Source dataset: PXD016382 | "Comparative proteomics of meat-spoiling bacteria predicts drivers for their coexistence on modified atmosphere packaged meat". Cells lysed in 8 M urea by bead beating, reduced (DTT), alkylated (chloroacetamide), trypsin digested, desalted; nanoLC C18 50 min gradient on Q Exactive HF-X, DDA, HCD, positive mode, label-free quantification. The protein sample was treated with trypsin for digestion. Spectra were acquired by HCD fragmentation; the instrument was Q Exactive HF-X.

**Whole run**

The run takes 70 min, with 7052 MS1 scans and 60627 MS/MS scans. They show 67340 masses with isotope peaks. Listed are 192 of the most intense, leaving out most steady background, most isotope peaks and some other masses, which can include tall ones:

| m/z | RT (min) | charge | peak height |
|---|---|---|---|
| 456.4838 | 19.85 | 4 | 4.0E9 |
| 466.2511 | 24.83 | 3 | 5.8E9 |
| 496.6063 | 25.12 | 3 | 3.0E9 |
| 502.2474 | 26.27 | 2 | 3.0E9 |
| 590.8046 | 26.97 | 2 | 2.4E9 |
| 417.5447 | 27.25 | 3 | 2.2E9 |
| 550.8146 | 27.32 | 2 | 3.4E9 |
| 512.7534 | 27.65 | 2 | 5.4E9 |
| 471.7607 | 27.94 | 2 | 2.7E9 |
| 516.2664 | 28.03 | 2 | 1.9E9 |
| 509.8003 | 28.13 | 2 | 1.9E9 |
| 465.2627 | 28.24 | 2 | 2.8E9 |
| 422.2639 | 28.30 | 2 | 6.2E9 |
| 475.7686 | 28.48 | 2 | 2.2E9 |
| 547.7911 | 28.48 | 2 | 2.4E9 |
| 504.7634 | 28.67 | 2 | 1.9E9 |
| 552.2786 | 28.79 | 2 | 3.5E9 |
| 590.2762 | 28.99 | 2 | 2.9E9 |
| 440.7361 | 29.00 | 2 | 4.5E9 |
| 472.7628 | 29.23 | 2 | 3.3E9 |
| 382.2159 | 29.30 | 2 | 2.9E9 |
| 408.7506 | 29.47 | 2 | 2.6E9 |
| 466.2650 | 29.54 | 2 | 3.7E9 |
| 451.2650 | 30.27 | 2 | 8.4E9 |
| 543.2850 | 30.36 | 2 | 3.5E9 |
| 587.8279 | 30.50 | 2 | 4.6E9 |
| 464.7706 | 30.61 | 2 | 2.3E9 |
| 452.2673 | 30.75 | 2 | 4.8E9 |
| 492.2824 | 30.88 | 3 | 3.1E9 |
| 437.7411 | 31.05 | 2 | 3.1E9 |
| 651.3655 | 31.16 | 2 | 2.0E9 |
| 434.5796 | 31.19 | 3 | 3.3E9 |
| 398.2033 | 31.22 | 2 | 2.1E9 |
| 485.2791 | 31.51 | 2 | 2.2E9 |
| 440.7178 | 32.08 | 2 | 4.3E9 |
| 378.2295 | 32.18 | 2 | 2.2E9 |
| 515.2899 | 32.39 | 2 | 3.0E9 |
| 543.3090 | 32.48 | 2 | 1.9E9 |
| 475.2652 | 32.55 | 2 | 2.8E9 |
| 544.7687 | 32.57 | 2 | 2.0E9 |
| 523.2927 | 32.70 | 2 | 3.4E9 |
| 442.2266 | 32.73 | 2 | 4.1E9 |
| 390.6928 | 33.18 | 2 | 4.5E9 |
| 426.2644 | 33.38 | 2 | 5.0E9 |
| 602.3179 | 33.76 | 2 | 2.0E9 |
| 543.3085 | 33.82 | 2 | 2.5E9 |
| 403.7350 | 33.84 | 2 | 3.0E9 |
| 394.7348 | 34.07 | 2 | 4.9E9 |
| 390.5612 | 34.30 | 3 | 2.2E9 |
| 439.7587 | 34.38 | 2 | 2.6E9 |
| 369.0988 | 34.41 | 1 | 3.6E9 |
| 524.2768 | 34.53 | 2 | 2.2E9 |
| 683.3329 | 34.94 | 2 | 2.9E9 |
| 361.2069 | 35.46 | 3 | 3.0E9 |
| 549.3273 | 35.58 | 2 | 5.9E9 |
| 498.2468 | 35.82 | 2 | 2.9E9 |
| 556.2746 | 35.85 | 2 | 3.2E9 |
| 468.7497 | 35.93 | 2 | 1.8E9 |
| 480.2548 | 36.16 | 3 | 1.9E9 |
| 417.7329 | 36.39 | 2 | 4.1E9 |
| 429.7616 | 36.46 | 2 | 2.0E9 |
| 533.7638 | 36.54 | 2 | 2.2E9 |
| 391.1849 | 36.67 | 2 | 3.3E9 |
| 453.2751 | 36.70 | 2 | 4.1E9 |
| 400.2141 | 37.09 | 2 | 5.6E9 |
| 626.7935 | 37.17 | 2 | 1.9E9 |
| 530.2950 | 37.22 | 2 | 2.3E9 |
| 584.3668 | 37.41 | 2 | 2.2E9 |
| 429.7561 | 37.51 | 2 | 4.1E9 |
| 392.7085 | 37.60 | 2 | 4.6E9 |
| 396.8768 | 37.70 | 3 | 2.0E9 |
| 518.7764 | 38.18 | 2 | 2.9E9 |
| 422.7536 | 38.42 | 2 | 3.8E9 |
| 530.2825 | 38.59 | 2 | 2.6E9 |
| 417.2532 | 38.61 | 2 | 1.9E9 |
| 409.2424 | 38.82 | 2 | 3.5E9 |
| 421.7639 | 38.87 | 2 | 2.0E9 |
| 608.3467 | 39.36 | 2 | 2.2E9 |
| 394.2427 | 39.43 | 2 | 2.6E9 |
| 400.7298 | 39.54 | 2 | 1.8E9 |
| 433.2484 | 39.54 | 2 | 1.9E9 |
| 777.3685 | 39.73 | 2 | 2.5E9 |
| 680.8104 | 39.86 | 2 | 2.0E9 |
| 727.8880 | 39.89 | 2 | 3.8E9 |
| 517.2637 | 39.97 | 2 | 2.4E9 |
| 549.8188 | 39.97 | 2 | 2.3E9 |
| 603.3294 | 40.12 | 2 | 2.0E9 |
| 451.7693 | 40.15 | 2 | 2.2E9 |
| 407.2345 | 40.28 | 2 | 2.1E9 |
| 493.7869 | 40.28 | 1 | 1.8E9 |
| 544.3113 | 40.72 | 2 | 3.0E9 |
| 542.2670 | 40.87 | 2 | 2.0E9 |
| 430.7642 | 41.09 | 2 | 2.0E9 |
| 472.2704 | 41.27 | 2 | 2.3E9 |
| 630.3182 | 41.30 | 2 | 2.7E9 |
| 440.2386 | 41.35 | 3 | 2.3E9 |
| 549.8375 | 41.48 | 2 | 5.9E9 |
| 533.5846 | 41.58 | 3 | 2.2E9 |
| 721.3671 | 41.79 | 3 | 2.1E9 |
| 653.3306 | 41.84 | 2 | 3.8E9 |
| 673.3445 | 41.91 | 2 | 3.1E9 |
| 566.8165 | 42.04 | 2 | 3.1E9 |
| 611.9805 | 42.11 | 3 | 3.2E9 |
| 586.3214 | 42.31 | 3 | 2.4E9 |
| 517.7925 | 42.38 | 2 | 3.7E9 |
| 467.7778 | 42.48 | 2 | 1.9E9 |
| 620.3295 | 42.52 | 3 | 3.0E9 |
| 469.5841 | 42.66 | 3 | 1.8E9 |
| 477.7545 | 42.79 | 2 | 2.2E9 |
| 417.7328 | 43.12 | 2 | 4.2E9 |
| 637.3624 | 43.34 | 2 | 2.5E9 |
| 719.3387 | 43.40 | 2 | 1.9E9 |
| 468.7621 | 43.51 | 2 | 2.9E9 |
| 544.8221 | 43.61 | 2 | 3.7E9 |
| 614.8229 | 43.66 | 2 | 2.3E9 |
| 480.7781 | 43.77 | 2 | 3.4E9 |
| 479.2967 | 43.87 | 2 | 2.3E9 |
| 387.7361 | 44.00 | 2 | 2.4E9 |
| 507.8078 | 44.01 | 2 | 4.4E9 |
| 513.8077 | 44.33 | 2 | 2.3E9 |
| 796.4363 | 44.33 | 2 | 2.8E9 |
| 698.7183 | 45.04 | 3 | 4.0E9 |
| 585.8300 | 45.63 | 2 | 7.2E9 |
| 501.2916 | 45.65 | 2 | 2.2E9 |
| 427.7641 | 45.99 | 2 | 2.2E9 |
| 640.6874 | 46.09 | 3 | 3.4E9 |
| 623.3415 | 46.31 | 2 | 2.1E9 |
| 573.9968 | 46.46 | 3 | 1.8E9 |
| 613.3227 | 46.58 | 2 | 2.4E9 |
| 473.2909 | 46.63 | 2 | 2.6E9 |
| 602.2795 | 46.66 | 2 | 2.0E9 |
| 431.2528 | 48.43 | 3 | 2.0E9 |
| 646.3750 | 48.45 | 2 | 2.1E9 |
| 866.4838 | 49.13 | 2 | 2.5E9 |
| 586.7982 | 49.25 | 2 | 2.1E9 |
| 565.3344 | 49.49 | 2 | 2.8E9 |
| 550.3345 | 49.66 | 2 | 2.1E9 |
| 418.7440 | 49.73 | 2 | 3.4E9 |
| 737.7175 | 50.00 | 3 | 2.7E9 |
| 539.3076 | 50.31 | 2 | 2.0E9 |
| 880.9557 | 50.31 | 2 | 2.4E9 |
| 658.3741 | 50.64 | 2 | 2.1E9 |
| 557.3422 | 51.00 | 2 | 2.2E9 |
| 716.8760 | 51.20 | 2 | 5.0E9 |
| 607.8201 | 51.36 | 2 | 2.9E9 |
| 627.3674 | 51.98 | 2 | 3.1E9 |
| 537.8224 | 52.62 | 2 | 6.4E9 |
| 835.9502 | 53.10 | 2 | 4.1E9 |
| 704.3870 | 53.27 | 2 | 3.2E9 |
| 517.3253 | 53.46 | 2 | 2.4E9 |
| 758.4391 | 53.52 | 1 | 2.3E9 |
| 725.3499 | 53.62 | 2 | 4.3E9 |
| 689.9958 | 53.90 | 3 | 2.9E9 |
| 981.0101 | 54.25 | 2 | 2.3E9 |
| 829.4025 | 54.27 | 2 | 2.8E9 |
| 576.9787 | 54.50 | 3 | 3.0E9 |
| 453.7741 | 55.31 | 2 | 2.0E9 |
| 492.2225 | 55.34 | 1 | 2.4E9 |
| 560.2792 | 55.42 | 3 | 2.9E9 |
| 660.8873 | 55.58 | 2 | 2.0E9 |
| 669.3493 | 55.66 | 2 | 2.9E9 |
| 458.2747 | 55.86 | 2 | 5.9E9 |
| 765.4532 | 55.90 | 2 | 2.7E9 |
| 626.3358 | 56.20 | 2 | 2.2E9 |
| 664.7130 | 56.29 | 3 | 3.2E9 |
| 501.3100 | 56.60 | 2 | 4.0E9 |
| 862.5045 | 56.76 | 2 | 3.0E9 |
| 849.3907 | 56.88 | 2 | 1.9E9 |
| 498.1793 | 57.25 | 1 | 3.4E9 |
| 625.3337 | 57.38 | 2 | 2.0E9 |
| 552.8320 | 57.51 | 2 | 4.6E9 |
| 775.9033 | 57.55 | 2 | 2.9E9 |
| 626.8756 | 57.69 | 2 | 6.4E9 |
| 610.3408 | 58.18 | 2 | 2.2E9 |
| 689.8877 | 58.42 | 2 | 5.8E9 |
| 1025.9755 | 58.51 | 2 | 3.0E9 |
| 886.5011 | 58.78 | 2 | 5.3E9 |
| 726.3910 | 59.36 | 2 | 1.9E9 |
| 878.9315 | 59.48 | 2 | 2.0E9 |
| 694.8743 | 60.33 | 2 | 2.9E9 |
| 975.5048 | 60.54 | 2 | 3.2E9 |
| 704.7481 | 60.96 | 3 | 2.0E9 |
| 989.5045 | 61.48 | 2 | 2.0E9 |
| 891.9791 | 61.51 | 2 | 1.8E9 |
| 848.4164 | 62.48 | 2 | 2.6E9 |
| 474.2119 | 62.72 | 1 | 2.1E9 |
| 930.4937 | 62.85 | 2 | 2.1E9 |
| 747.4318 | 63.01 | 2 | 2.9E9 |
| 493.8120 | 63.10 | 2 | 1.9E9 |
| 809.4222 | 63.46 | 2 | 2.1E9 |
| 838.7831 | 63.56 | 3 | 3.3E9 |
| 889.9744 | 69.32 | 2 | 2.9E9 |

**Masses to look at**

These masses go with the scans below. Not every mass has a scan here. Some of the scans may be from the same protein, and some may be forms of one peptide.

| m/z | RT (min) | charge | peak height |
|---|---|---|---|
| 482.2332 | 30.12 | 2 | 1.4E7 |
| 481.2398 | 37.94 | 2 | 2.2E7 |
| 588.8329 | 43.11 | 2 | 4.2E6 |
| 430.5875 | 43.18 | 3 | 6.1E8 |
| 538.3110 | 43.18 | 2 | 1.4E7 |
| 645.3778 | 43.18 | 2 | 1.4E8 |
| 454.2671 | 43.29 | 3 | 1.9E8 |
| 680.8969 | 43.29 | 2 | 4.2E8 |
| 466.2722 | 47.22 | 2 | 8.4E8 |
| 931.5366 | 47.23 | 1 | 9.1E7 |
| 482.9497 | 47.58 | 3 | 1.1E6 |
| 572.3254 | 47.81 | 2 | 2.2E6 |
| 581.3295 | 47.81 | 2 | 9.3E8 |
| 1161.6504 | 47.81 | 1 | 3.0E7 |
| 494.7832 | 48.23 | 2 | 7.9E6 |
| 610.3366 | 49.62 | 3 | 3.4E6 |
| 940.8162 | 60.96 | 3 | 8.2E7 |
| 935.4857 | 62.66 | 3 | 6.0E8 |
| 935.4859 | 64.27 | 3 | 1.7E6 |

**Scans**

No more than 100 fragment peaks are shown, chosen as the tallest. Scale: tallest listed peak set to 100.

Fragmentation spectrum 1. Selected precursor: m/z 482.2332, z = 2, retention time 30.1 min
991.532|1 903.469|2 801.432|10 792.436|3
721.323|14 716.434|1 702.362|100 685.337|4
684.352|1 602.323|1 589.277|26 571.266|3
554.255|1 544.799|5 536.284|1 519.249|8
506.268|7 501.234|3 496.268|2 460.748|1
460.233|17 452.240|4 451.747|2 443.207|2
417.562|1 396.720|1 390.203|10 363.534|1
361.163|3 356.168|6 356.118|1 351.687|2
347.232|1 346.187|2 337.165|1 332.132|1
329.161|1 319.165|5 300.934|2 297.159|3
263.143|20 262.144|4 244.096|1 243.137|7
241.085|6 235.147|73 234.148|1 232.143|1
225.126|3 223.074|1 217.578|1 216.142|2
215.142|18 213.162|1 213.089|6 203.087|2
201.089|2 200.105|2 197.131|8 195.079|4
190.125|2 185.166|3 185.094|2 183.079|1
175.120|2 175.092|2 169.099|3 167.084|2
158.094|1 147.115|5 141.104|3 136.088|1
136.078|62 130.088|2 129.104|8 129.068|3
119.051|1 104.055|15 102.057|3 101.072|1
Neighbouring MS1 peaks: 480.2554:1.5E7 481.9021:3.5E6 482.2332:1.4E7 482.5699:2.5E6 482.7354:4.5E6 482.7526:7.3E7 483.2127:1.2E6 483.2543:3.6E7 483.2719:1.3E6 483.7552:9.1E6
Identified fragments:
102.057	a1
104.055	imm(M)
129.104	y1-18
130.088	y1-17
147.115	y1
215.142	a2
225.126	b2-18
243.137	b2
262.144	y2
319.165	y3
346.187	a3
356.168	b3-18
361.163	y7(2+)
390.203	y4
501.234	y5-18
519.249	y5
721.323	y7
Best hit: ELMAEAGDK
Confidence in the match: 0.99
Protein: a variant or close relative of Phosphoglycerate kinase (pgk, A0AB35G0F9)
Probably mixed in: YVLENNGR/2 at m/z 482.75, with y1 175.120, y2 232.143, b2 263.143, y4 460.233, y5 589.277, y6 702.362, y7 801.432

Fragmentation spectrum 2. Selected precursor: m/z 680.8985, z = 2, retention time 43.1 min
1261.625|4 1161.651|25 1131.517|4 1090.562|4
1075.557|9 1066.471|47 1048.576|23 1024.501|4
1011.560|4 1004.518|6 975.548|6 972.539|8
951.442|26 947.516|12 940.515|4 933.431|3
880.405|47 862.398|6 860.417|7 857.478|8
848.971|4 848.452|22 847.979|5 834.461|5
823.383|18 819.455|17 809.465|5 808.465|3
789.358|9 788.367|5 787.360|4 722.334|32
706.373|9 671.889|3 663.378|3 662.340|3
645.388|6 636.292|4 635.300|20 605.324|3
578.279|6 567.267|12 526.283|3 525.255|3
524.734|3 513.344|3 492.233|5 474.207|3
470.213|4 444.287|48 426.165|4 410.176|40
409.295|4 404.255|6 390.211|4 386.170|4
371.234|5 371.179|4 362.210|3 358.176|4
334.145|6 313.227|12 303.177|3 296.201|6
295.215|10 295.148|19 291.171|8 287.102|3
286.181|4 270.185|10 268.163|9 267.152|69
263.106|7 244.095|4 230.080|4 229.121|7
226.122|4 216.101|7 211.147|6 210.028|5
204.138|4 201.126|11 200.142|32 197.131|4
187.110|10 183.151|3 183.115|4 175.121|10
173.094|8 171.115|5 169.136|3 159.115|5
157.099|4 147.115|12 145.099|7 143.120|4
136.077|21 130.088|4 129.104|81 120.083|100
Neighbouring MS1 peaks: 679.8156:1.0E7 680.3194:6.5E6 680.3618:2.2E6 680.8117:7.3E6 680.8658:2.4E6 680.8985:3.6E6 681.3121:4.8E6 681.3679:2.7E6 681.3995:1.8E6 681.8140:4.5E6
Identified fragments:
129.104	y1-18
130.088	y1-17
147.115	y1
183.115	b2-17
187.110	y2-17
200.142	b2
204.138	y2
291.171	y3
295.215	b3-18
296.201	b3-17
313.227	b3
404.255	y4
513.344	b5
671.889	p-18(2+)
848.452	y8
940.515	b9-17
947.516	y9
1161.651	y11
Best hit: AKLTVSDLELSGK
Confidence in the match: 0.99
Protein: Phosphoglycerate kinase (pgk, A0AB35G0F9)
Probably mixed in: FFDAGTSGGMSGAR/2 at m/z 680.81, with y1 175.121, b2 295.148, b3 410.176, y6 578.279, y7 635.300, y8 722.334, y9 823.383, y10 880.405, y11 951.442, y12 1066.471

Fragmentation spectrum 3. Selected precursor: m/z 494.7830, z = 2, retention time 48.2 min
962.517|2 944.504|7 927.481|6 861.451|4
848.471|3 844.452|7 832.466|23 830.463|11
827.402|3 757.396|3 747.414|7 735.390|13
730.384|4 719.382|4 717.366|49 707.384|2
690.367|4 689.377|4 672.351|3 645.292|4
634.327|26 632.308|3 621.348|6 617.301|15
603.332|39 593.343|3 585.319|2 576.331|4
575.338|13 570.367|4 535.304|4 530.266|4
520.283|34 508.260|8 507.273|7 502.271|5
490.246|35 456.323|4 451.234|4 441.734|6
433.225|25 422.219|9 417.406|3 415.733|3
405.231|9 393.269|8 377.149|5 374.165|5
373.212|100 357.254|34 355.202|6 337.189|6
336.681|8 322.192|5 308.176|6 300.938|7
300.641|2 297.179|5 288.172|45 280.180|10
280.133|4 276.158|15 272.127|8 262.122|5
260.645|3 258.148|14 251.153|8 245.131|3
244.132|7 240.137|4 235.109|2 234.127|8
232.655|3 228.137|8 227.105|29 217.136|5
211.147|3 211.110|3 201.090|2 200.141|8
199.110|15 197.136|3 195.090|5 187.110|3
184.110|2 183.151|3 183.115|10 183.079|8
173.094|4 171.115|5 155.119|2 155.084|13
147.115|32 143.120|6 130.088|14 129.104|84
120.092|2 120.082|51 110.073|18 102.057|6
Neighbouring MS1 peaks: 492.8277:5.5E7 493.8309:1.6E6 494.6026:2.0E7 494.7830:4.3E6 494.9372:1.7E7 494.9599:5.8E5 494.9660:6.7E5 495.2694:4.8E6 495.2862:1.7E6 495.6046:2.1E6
Identified fragments:
120.082	imm(F)
129.104	a1
130.088	y1-17
147.115	y1
244.132	a2
272.127	b2
357.254	y3
377.149	internal DFN
456.323	y4
570.367	y5
632.308	b5
832.466	y7
Best hit: (+57.02)-VDFNVPIK
Confidence in the match: 0.75
Lower-ranked matches: something else (0.25)
Protein: Phosphoglycerate kinase (pgk, A0AB35G0F9), if the peptide is right

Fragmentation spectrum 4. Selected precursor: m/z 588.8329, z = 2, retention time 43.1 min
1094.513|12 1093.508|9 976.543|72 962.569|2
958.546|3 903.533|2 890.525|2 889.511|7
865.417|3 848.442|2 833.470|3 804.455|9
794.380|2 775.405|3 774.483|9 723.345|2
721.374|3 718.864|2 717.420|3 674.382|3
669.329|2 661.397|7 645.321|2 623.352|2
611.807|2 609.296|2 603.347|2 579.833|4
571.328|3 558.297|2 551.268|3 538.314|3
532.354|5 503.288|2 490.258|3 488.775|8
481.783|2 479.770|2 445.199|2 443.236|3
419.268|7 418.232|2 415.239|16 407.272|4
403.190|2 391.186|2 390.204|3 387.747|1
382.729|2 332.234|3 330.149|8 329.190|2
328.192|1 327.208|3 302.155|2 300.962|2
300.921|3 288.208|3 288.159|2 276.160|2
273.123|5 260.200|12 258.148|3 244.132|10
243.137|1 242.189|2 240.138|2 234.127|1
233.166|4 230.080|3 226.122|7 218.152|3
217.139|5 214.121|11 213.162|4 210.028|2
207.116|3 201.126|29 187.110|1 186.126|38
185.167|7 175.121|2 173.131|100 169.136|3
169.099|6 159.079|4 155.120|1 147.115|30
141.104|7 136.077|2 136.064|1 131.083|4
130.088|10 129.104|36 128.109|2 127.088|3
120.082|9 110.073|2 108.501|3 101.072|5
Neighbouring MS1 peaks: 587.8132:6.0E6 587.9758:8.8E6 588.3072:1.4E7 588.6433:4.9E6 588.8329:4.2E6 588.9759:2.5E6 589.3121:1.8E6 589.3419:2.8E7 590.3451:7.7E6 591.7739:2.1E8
Identified fragments:
129.104	y1-18
130.088	y1-17
147.115	y1
169.099	internal VS-18
173.131	a2
186.126	internal GK
187.110	internal VS
201.126	b2
240.138	internal LSG-18
243.137	internal LE
258.148	internal LSG
288.159	b3
332.234	y3
387.747	y7(2+)
403.190	b4
419.268	y4
445.199	internal SDLE
479.770	y9-18(2+)
488.775	y9(2+)
532.354	y5
538.314	y10(2+)
579.833	p-18(2+)
645.321	b6
661.397	y6
774.483	y7
889.511	y8
958.546	y9-18
976.543	y9
Best hit: TVSDLELSGKK
Confidence in the match: 0.99
Protein: Phosphoglycerate kinase (pgk, A0AB35G0F9)

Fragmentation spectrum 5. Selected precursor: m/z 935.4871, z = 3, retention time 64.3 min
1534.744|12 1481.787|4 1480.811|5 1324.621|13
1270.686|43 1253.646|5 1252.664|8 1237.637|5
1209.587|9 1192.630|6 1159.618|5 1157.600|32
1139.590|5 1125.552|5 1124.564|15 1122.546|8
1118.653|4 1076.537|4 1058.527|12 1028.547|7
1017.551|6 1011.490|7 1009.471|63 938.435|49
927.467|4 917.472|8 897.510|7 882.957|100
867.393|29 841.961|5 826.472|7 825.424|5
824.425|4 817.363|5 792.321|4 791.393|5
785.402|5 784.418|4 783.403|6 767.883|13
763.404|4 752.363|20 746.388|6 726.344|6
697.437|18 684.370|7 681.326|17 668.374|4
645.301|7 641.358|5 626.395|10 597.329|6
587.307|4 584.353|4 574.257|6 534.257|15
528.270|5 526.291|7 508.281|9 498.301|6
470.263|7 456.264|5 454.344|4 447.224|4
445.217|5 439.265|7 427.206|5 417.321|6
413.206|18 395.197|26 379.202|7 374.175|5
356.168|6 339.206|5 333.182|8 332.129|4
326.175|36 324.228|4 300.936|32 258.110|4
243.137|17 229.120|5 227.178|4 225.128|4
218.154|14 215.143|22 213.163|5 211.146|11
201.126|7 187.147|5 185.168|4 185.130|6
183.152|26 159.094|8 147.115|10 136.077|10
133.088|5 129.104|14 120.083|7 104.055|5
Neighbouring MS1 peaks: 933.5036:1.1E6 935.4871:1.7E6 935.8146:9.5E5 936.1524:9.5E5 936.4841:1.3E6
Identified fragments:
104.055	imm(M)
120.083	imm(F)
129.104	y1-18
147.115	y1
183.152	internal LP-28
185.130	internal IA
185.168	internal LV-28
201.126	y2-17
211.146	internal LP
213.163	internal LV
215.143	a2
218.154	y2
225.128	b2-18
229.120	internal ID
243.137	b2
258.110	internal EAG
326.175	internal PID
332.129	internal MAE
333.182	y3
356.168	b3-18
374.175	b3
413.206	internal PIDS
427.206	b4-18
445.217	b4
447.224	y4
454.344	internal KLVL
526.291	internal PIDSI
534.257	y5
574.257	b5
597.329	internal PIDSIA
645.301	b6
681.326	y6
684.370	b13(2+)
752.363	y7
767.883	y15(2+)
817.363	b8
824.425	y16(2+)
841.961	b16(2+)
867.393	y8
938.435	y9
1009.471	y10
1058.527	b10
1122.546	y11
1139.590	b11-18
1157.600	b11
1209.587	y12
1252.664	b12-18
1253.646	b12-17
1270.686	b12
1324.621	y13
1480.811	b14
1534.744	y15
Best hit: ELMAEAGDKLVLPIDSIAADAFSNDAK
Confidence in the match: 0.99
Protein: a variant or close relative of Phosphoglycerate kinase (pgk, A0AB35G0F9)

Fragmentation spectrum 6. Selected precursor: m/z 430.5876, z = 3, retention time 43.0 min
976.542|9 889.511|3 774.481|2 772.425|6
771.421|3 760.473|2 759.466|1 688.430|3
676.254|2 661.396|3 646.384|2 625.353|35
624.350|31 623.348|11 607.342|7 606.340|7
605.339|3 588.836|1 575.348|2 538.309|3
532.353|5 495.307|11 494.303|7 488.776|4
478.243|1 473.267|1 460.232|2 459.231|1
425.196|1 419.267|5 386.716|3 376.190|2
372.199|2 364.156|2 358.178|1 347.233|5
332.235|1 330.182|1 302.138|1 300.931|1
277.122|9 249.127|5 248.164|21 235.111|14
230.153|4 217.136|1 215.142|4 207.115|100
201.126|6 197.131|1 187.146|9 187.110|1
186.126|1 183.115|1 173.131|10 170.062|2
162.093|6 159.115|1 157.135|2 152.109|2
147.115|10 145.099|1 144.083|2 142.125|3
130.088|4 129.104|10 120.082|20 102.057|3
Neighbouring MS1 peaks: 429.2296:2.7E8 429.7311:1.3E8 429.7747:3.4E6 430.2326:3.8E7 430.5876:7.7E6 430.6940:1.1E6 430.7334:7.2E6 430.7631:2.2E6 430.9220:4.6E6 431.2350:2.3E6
Relative to scan 4, this peptide measures about 113.09 Da heavier. Shared peaks include that scan's y4, y5, y6, y7, y8, y9, y9(2+) and y10(2+).
Identified fragments:
102.057	imm(E)
129.104	y1-18
130.088	y1-17
147.115	y1
187.146	a2
197.131	b2-18
215.142	b2
332.235	y3
419.267	y4
488.776	y9(2+)
532.353	y5
538.309	y10(2+)
588.836	y11(2+)
661.396	y6
774.481	y7
889.511	y8
976.542	y9
Best hit: LTVSDLELSGKK
Confidence in the match: 0.99
Protein: Phosphoglycerate kinase (pgk, A0AB35G0F9)
Probably mixed in: SFEFVTK/2 at m/z 429.23, with b2 235.111, y2 248.164, y3 347.233, b3 364.156, y4 494.303, y5 623.348

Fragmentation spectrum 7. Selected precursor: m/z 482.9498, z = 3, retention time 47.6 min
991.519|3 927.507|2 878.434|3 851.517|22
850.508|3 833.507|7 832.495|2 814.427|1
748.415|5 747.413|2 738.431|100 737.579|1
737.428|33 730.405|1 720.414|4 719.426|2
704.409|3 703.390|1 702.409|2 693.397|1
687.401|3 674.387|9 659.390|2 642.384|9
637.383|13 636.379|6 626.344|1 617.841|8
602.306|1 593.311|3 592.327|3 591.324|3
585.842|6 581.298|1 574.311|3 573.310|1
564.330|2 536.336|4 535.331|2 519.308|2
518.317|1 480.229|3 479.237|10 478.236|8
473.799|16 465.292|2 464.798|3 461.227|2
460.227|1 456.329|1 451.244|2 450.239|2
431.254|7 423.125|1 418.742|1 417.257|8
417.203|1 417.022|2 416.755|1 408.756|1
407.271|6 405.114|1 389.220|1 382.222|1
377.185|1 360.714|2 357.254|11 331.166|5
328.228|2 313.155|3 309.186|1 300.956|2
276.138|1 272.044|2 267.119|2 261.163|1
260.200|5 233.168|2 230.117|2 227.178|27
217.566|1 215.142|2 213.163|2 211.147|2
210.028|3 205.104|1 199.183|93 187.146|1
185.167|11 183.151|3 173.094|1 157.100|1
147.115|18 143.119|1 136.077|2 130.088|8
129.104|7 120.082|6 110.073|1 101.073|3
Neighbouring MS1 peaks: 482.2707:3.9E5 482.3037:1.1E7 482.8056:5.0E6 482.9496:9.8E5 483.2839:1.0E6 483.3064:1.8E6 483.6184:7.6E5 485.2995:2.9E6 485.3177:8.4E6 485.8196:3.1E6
Identified fragments:
120.082	imm(F)
129.104	y1-18
130.088	y1-17
147.115	y1
185.167	a2
213.163	b2
260.200	y2
357.254	y3
456.329	y4
585.842	y10-64(2+)
617.841	y10(2+)
642.384	y11-64(2+)
674.387	y11(2+)
702.409	a6
730.405	b6
991.519	b8
Best hit: VLM(+15.99)RVDFNVPIK
Confidence in the match: 0.90
Protein: Phosphoglycerate kinase (pgk, A0AB35G0F9)
Probably mixed in: LLTTQFIK/2 at m/z 482.30, with b2 227.178, b3 328.228, y3 407.271, y4 535.331, y5 636.379, b6 704.409, y6 737.428

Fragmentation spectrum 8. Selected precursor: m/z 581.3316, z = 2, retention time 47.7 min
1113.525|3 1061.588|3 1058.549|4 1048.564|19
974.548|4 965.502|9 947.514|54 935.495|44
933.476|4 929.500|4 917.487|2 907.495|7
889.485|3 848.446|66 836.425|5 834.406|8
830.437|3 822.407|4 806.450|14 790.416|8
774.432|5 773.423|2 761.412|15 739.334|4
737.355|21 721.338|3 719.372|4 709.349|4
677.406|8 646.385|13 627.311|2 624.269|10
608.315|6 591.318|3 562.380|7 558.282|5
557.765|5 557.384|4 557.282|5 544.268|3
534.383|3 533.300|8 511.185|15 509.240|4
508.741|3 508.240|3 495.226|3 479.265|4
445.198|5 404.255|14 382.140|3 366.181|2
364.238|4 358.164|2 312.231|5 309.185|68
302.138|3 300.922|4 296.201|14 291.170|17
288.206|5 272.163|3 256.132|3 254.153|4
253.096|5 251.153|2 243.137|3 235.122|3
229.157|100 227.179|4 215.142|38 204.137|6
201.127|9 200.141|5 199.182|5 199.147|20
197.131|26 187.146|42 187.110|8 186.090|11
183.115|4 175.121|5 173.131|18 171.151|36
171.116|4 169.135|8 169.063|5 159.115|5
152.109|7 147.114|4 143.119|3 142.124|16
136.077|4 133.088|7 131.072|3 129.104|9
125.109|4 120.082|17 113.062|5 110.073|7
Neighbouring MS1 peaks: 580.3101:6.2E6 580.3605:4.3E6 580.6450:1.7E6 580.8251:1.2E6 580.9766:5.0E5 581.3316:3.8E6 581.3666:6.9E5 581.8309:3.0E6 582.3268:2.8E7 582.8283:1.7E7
Relative to scan 6, the neutral mass is about 128.09 Da lighter. Shared peaks include that scan's b2 and y1. Moved by the same mass: scan 6's y3 to 204.137 (y2 here), y4 to 291.170 (y3 here), y5 to 404.255 (y4 here), y6 to 533.300 (y5 here), y7 to 646.385 (y6 here).
Identified fragments:
129.104	y1-18
147.114	y1
187.110	y2-17
187.146	a2
197.131	b2-18
204.137	y2
215.142	b2
291.170	y3
296.201	b3-18
302.138	internal VSD
358.164	internal DLE
404.255	y4
445.198	internal SDLE
533.300	y5
646.385	y6
761.412	y7
830.437	y8-18
848.446	y8
929.500	y9-18
947.514	y9
1048.564	y10
Best hit: LTVSDLELSGK
Confidence in the match: 0.99
Protein: Phosphoglycerate kinase (pgk, A0AB35G0F9)
Probably mixed in: VVILHDEEPL/2 at m/z 582.33, with b2 199.147, y2 229.157, b3 312.231, b5 562.380, b6 677.406, y6 739.334, b7 806.450, b8 935.495, y8 965.502

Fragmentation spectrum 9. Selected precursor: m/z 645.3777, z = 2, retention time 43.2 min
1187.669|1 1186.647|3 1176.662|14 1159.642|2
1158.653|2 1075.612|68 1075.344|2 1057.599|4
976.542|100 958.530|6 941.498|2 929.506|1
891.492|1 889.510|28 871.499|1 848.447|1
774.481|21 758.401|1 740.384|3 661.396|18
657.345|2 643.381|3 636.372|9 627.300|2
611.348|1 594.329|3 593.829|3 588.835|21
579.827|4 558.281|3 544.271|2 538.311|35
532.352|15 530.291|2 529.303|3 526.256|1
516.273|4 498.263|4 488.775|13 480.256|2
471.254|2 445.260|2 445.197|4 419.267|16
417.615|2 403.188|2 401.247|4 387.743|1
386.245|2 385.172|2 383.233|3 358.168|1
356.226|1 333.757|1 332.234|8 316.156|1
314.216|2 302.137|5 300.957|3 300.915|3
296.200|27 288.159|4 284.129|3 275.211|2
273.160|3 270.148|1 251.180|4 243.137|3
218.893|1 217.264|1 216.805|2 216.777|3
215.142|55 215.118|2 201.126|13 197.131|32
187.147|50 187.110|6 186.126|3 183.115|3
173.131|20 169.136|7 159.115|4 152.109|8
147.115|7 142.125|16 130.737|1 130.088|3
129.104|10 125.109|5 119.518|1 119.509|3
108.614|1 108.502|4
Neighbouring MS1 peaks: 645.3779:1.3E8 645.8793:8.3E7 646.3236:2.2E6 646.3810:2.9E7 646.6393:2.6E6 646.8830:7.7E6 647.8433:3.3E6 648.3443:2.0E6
The same neutral mass as scan 6, at another charge and at about the same time. The peaks in common include that scan's y5, y6, y7, y8, y9, y9(2+), y10(2+) and y11(2+).
Identified fragments:
129.104	y1-18
130.088	y1-17
147.115	y1
159.115	internal VS-28
173.131	internal TV-28
183.115	internal TV-18
186.126	internal GK
187.110	internal VS
187.147	a2
197.131	b2-18
201.126	internal TV
215.142	b2
243.137	internal LE
270.148	internal TVS-18
273.160	internal SGK
275.211	y2
284.129	internal VSD-18
288.159	internal TVS
296.200	b3-18
302.137	internal VSD
316.156	internal SDL
332.234	y3
358.168	internal DLE
383.233	b4-18
386.245	internal LSGK
387.743	y7(2+)
401.247	b4
403.188	internal TVSD
419.267	y4
445.197	internal SDLE
445.260	y8(2+)
471.254	internal DLEL
488.775	y9(2+)
498.263	b5-18
516.273	b5
529.303	y10-18(2+)
532.352	y5
538.311	y10(2+)
579.827	y11-18(2+)
588.835	y11(2+)
611.348	b6-18
636.372	p-18(2+)
643.381	y6-18
661.396	y6
758.401	b7
774.481	y7
871.499	y8-18
889.510	y8
958.530	y9-18
976.542	y9
1057.599	y10-18
1075.612	y10
1158.653	y11-18
1159.642	y11-17
1176.662	y11
Best hit: LTVSDLELSGKK
Confidence in the match: 0.99
Protein: Phosphoglycerate kinase (pgk, A0AB35G0F9)

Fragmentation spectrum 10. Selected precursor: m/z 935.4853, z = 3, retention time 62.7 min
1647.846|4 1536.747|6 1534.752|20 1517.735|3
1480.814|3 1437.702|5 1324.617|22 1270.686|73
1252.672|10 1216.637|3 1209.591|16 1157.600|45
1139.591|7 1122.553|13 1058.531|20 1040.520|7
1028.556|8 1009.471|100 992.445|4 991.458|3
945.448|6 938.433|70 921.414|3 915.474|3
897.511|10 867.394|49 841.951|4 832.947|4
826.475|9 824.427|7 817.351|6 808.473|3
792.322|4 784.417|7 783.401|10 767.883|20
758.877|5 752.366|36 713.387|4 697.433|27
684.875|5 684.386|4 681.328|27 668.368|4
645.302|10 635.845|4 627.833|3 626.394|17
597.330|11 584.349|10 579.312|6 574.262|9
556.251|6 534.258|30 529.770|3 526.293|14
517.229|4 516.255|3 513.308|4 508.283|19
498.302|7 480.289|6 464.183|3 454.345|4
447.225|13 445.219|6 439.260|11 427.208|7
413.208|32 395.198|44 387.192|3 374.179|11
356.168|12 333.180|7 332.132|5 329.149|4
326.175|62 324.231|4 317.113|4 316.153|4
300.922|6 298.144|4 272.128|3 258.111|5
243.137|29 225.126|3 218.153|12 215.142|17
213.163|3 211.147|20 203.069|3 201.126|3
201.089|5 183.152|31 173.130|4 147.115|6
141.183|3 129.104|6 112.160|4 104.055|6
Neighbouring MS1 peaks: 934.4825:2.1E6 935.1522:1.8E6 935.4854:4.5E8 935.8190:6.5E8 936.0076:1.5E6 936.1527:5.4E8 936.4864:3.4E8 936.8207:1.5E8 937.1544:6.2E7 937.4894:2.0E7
The same precursor as scan 5, but 2 min earlier. Shared peaks include scan 5's y9, y10, y11, y12, y13, y15, y15(2+) and y16(2+).
Identified fragments:
104.055	imm(M)
129.104	y1-18
147.115	y1
183.152	internal LP-28
201.089	internal AE
201.126	y2-17
203.069	internal DS
211.147	internal LP
213.163	internal LV
215.142	a2
218.153	y2
225.126	b2-18
243.137	b2
258.111	internal EAG
272.128	internal AEA
316.153	y3-17
317.113	internal SND
324.231	internal LPI
326.175	internal PID
329.149	internal AEAG
332.132	internal MAE
333.180	y3
356.168	b3-18
374.179	b3
387.192	internal DSIA
413.208	internal PIDS
427.208	b4-18
439.260	internal LPID
445.219	b4
447.225	y4
454.345	internal KLVL
464.183	internal FSND
517.229	y5-17
526.293	internal PIDSI
529.770	b10(2+)
534.258	y5
556.251	b5-18
574.262	b5
597.330	internal PIDSIA
635.845	b12(2+)
645.302	b6
681.328	y6
752.366	y7
758.877	y15-18(2+)
767.883	y15(2+)
817.351	b8
824.427	y16(2+)
832.947	b16-18(2+)
841.951	b16(2+)
867.394	y8
921.414	y9-17
938.433	y9
945.448	b9
991.458	y10-18
992.445	y10-17
1009.471	y10
1040.520	b10-18
1058.531	b10
1122.553	y11
1139.591	b11-18
1157.600	b11
1209.591	y12
1252.672	b12-18
1270.686	b12
1324.617	y13
1437.702	y14
1480.814	b14
1517.735	y15-17
1534.752	y15
1647.846	y16
Best hit: ELMAEAGDKLVLPIDSIAADAFSNDAK
Confidence in the match: 0.99
Protein: a variant or close relative of Phosphoglycerate kinase (pgk, A0AB35G0F9)

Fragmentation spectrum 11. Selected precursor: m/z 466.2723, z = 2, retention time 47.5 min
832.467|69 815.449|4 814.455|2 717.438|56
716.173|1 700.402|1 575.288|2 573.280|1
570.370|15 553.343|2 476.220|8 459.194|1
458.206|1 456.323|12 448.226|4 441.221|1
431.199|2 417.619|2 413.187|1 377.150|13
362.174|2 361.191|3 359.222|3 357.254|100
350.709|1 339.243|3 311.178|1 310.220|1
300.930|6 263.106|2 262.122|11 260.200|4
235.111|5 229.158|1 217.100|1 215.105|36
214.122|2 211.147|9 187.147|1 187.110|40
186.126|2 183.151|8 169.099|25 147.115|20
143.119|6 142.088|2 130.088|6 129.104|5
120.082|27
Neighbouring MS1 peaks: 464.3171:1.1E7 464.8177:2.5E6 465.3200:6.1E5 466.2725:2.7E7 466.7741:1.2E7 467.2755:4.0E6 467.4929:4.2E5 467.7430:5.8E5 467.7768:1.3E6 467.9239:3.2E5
Compared with scan 7, the neutral mass is about 515.30 Da lighter. The peaks in common include that scan's y1, y2, y3 and y4. Moved by the same mass: scan 7's b6 to 215.105 (b2 here), b8 to 476.220 (b4 here).
Identified fragments:
120.082	imm(F)
129.104	y1-18
130.088	y1-17
147.115	y1
183.151	internal PI-28
186.126	internal NV-28
187.110	a2
211.147	internal PI
214.122	internal NV
215.105	b2
235.111	internal DF-28
260.200	y2
262.122	internal FN
263.106	internal DF
339.243	y3-18
350.709	y6-17(2+)
357.254	y3
359.222	y6(2+)
361.191	internal FNV
362.174	b3
377.150	internal DFN
448.226	a4
456.323	y4
458.206	b4-18
459.194	b4-17
476.220	b4
553.343	y5-17
570.370	y5
575.288	b5
717.438	y6
814.455	y7-18
832.467	y7
Best hit: VDFNVPIK
Confidence in the match: 0.99
Protein: Phosphoglycerate kinase (pgk, A0AB35G0F9)

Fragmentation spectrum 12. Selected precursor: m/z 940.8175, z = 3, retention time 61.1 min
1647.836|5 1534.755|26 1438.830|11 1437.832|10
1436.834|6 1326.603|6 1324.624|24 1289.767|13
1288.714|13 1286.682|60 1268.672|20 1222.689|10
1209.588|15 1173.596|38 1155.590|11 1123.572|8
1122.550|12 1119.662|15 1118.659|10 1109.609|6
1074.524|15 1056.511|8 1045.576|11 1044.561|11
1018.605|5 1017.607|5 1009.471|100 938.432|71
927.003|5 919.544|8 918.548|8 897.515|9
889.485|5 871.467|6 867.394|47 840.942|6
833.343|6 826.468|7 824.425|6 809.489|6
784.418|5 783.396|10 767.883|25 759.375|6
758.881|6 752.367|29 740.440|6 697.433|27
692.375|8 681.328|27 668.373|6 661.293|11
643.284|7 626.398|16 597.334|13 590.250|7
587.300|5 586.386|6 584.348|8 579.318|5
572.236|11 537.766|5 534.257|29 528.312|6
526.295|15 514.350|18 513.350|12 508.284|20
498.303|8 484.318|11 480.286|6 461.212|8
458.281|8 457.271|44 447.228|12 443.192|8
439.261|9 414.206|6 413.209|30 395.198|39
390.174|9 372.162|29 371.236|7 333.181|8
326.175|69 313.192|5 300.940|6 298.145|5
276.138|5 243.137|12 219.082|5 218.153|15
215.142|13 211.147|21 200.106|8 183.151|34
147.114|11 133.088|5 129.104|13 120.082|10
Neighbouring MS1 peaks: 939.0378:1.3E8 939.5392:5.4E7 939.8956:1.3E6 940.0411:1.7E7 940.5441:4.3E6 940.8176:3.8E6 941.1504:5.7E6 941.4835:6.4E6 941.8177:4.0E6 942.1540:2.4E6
Relative to scan 5, this peptide measures about 15.99 Da heavier. The peaks in common include that scan's y9, y10, y11, y12, y13, y15, y15(2+) and y16(2+). Moved by the same mass: that scan's b3 to 390.174, b4 to 461.212, b5 to 590.250, b6 to 661.293, b8 to 833.343.
Identified fragments:
120.082	imm(F)
129.104	y1-18
147.114	y1
183.151	internal LP-28
211.147	internal LP
215.142	a2
218.153	y2
219.082	internal M(+15.99)A
243.137	b2
326.175	b3-64
333.181	y3
372.162	b3-18
390.174	b3
413.209	internal PIDS
439.261	internal LPID
447.228	y4
461.212	b4
526.295	internal PIDSI
534.257	y5
537.766	b10(2+)
587.300	b11(2+)
590.250	b5
597.334	internal PIDSIA
643.284	b6-18
661.293	b6
681.328	y6
692.375	b13(2+)
752.367	y7
758.881	y15-18(2+)
759.375	y15-17(2+)
767.883	y15(2+)
824.425	y16(2+)
833.343	b8
840.942	b16-18(2+)
867.394	y8
938.432	y9
1009.471	y10
1056.511	b10-18
1074.524	b10
1122.550	y11
1155.590	b11-18
1173.596	b11
1209.588	y12
1222.689	b12-64
1268.672	b12-18
1286.682	b12
1324.624	y13
1534.755	y15
1647.836	y16
Best hit: ELM(+15.99)AEAGDKLVLPIDSIAADAFSNDAK
Confidence in the match: 0.99
Protein: a variant or close relative of Phosphoglycerate kinase (pgk, A0AB35G0F9)

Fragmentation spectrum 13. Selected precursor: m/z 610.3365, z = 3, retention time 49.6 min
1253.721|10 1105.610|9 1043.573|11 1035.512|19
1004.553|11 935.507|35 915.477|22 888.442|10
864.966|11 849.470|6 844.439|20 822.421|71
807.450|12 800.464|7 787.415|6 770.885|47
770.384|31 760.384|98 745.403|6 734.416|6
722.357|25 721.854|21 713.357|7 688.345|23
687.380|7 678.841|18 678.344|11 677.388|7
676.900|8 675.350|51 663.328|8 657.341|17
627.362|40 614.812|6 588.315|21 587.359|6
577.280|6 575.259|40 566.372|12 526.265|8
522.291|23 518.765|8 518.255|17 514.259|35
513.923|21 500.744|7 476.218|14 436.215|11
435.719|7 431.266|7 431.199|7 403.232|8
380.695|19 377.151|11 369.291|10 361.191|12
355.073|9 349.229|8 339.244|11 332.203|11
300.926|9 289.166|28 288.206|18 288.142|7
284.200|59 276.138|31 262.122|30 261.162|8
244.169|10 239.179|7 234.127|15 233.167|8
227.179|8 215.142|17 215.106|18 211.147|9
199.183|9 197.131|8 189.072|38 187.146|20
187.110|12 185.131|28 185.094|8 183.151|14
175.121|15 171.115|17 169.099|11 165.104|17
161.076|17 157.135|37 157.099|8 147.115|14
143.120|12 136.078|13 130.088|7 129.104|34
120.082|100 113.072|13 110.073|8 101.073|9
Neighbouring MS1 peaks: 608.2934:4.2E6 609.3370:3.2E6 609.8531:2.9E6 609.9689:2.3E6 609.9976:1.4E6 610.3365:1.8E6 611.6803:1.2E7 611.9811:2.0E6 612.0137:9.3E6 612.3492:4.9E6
Identified fragments:
120.082	imm(F)
175.121	y1
187.110	a2
215.106	b2
289.166	y2
339.244	internal PIK
361.191	internal FNV
377.151	internal DFN
476.218	b4
522.291	y10(2+)
566.372	internal PIKAGV
575.259	y5
627.362	y12(2+)
676.900	y13(2+)
688.345	y6
770.384	y7-17
787.415	y7
807.450	y15(2+)
844.439	y8
864.966	y16(2+)
915.477	y9
1043.573	y10
Best hit: VDFNVPIKAGVIGNDNR with an M+1 precursor
Confidence in the match: 0.99
Protein: Phosphoglycerate kinase (pgk, A0AB35G0F9)

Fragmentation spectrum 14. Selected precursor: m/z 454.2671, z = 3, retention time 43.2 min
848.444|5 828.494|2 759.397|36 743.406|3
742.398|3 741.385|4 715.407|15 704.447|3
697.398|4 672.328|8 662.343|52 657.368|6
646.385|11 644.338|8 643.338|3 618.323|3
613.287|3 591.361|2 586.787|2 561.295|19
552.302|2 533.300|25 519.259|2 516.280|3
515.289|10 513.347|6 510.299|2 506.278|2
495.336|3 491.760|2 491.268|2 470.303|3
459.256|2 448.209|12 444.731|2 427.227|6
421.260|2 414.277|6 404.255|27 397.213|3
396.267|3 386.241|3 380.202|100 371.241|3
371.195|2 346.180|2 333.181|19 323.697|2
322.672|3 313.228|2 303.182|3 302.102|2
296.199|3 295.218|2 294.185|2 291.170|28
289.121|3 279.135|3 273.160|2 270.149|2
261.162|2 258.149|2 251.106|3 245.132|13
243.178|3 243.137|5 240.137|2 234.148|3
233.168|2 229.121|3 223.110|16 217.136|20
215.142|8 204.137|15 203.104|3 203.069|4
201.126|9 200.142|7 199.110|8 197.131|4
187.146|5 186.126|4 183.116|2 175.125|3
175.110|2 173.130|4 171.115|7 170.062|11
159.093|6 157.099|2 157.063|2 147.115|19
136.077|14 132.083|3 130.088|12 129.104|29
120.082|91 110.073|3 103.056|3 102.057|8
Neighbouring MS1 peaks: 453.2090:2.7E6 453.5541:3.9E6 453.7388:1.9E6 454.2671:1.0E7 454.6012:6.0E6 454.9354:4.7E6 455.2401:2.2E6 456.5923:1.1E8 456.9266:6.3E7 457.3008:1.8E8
The same neutral mass as scan 2, at another charge and at about the same time. Recurring here: scan 2's b2, b3, b5, y1, y2, y3, y4 and y8.
Identified fragments:
102.057	imm(E)
129.104	y1-18
130.088	y1-17
147.115	y1
183.116	b2-17
186.126	y2-18
200.142	b2
204.137	y2
258.149	y5-18(2+)
273.160	y3-18
291.170	y3
295.218	b3-18
296.199	b3-17
313.228	b3
323.697	y6(2+)
386.241	y4-18
396.267	b4-18
404.255	y4
414.277	b4
495.336	b5-18
513.347	b5
515.289	y5-18
533.300	y5
646.385	y6
697.398	b7-18
715.407	b7
743.406	y7-18
828.494	b8
848.444	y8
Best hit: AKLTVSDLELSGK
Confidence in the match: 0.99
Protein: Phosphoglycerate kinase (pgk, A0AB35G0F9)

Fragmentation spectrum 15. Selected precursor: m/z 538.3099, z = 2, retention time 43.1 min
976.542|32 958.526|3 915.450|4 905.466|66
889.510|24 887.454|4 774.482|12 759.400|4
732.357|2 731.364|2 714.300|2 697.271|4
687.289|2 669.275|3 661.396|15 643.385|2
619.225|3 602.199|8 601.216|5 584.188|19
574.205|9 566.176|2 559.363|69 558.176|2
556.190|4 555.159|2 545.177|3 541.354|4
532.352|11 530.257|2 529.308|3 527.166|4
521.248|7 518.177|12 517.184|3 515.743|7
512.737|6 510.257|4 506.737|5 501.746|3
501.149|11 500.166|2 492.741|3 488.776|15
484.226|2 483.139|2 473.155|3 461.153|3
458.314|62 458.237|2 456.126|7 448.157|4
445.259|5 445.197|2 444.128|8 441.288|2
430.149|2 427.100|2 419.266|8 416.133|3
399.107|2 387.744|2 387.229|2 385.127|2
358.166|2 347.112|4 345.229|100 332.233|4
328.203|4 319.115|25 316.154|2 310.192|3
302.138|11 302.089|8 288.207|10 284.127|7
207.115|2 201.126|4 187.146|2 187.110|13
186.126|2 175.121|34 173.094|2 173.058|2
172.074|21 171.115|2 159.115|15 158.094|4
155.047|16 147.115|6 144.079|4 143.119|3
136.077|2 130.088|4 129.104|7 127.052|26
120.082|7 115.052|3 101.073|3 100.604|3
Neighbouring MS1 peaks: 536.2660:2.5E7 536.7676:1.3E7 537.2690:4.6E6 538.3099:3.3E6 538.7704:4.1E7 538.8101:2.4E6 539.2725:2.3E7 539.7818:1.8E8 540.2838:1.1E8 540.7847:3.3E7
Compared with scan 4, this peptide measures about 101.05 Da lighter. Shared peaks include that scan's y4, y5, y6, y7, y7(2+), y8, y9 and y9(2+). Moved by the same mass: scan 4's b3 to 187.110 (b2 here), b4 to 302.138 (b3 here).
Identified fragments:
129.104	y1-18
130.088	y1-17
147.115	y1
159.115	a2
187.110	b2
284.127	b3-18
302.138	b3
316.154	internal SDL
332.233	y3
358.166	internal DLE
387.744	y7(2+)
419.266	y4
445.197	internal SDLE
445.259	y8(2+)
488.776	y9(2+)
529.308	p-18(2+)
532.352	y5
643.385	y6-18
661.396	y6
774.482	y7
889.510	y8
958.526	y9-18
976.542	y9
Best hit: VSDLELSGKK
Confidence in the match: 0.99
Protein: Phosphoglycerate kinase (pgk, A0AB35G0F9)

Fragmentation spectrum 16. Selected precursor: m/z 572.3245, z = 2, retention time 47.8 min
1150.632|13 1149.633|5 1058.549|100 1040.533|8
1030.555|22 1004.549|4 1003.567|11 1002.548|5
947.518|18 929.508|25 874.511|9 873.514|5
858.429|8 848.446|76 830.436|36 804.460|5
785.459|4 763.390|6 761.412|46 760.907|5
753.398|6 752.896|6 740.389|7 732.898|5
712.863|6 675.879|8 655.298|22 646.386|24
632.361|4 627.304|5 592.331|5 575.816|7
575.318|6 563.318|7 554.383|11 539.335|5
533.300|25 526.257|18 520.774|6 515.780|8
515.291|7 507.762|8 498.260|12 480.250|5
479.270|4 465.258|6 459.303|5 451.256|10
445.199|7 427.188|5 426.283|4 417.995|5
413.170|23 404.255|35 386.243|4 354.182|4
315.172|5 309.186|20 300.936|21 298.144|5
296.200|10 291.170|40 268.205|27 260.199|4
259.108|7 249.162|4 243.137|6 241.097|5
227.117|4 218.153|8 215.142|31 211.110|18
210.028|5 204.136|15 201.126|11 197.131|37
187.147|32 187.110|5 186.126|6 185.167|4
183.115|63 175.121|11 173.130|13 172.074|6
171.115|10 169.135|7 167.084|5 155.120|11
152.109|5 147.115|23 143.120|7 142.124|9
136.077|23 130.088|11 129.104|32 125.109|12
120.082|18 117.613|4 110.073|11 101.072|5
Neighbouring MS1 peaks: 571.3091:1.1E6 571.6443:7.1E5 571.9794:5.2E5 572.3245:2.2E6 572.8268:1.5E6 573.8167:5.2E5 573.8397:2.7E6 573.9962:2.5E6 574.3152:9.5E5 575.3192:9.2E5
Compared with scan 8, the neutral mass is about 18.01 Da lighter. Recurring here: that scan's b2, y1, y2, y3, y4, y5, y6 and y7. Moved by the same mass: that scan's y8 to 830.436, y9 to 929.508, y10 to 1030.555.
Identified fragments:
129.104	y1-18
130.088	y1-17
147.115	y1
186.126	y2-18
187.110	y2-17
187.147	a2
197.131	b2-18
204.136	y2
215.142	b2
291.170	y3
296.200	b3-18
298.144	internal S(-18.01)DL
386.243	y4-18
404.255	y4
427.188	internal S(-18.01)DLE
465.258	y9(2+)
480.250	b5-18
498.260	b5
515.291	y5-18
515.780	y10(2+)
533.300	y5
563.318	p-18(2+)
646.386	y6
740.389	b7
761.412	y7
830.436	y8
929.508	y9
1030.555	y10
Best hit: LTVS(-18.01)DLELSGK
Confidence in the match: 0.65
Lower-ranked matches: LT(-18.01)VSDLELSGK (0.15); something else (0.20)
The doubt is over which residue is modified.
Protein: Phosphoglycerate kinase (pgk, A0AB35G0F9), if the peptide is right

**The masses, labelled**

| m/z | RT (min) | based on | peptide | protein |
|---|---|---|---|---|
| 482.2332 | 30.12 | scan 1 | ELMAEAGDK | a variant or close relative of pgk |
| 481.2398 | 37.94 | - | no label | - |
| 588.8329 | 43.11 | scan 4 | TVSDLELSGKK | pgk |
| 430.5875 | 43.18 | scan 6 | LTVSDLELSGKK | pgk |
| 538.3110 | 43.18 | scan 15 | VSDLELSGKK | pgk |
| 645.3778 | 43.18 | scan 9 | LTVSDLELSGKK | pgk |
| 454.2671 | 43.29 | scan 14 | AKLTVSDLELSGK | pgk |
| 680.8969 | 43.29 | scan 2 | AKLTVSDLELSGK | pgk |
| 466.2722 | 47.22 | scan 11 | VDFNVPIK | pgk |
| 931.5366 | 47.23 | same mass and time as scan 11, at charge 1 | VDFNVPIK | pgk |
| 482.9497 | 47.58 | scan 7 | VLM(+15.99)RVDFNVPIK | pgk |
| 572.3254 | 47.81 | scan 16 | LTVS(-18.01)DLELSGK (uncertain) | pgk, if the peptide is right |
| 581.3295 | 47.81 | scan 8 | LTVSDLELSGK | pgk |
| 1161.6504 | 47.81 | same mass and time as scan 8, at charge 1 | LTVSDLELSGK | pgk |
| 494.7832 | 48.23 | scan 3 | (+57.02)-VDFNVPIK (uncertain) | pgk, if the peptide is right |
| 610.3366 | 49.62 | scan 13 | VDFNVPIKAGVIGNDNR with an M+1 precursor | pgk |
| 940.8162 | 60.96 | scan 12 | ELM(+15.99)AEAGDKLVLPIDSIAADAFSNDAK | a variant or close relative of pgk |
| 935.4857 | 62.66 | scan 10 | ELMAEAGDKLVLPIDSIAADAFSNDAK | a variant or close relative of pgk |
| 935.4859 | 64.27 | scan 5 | ELMAEAGDKLVLPIDSIAADAFSNDAK | a variant or close relative of pgk |

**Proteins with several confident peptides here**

- Scans 1, 2, 4, 5, 6, 7, 8, 9, 10, 11, 12, 13, 14 and 15: 10 peptides of Phosphoglycerate kinase (pgk, A0AB35G0F9) or of its close relatives. Scans 3 and 16 may belong here too.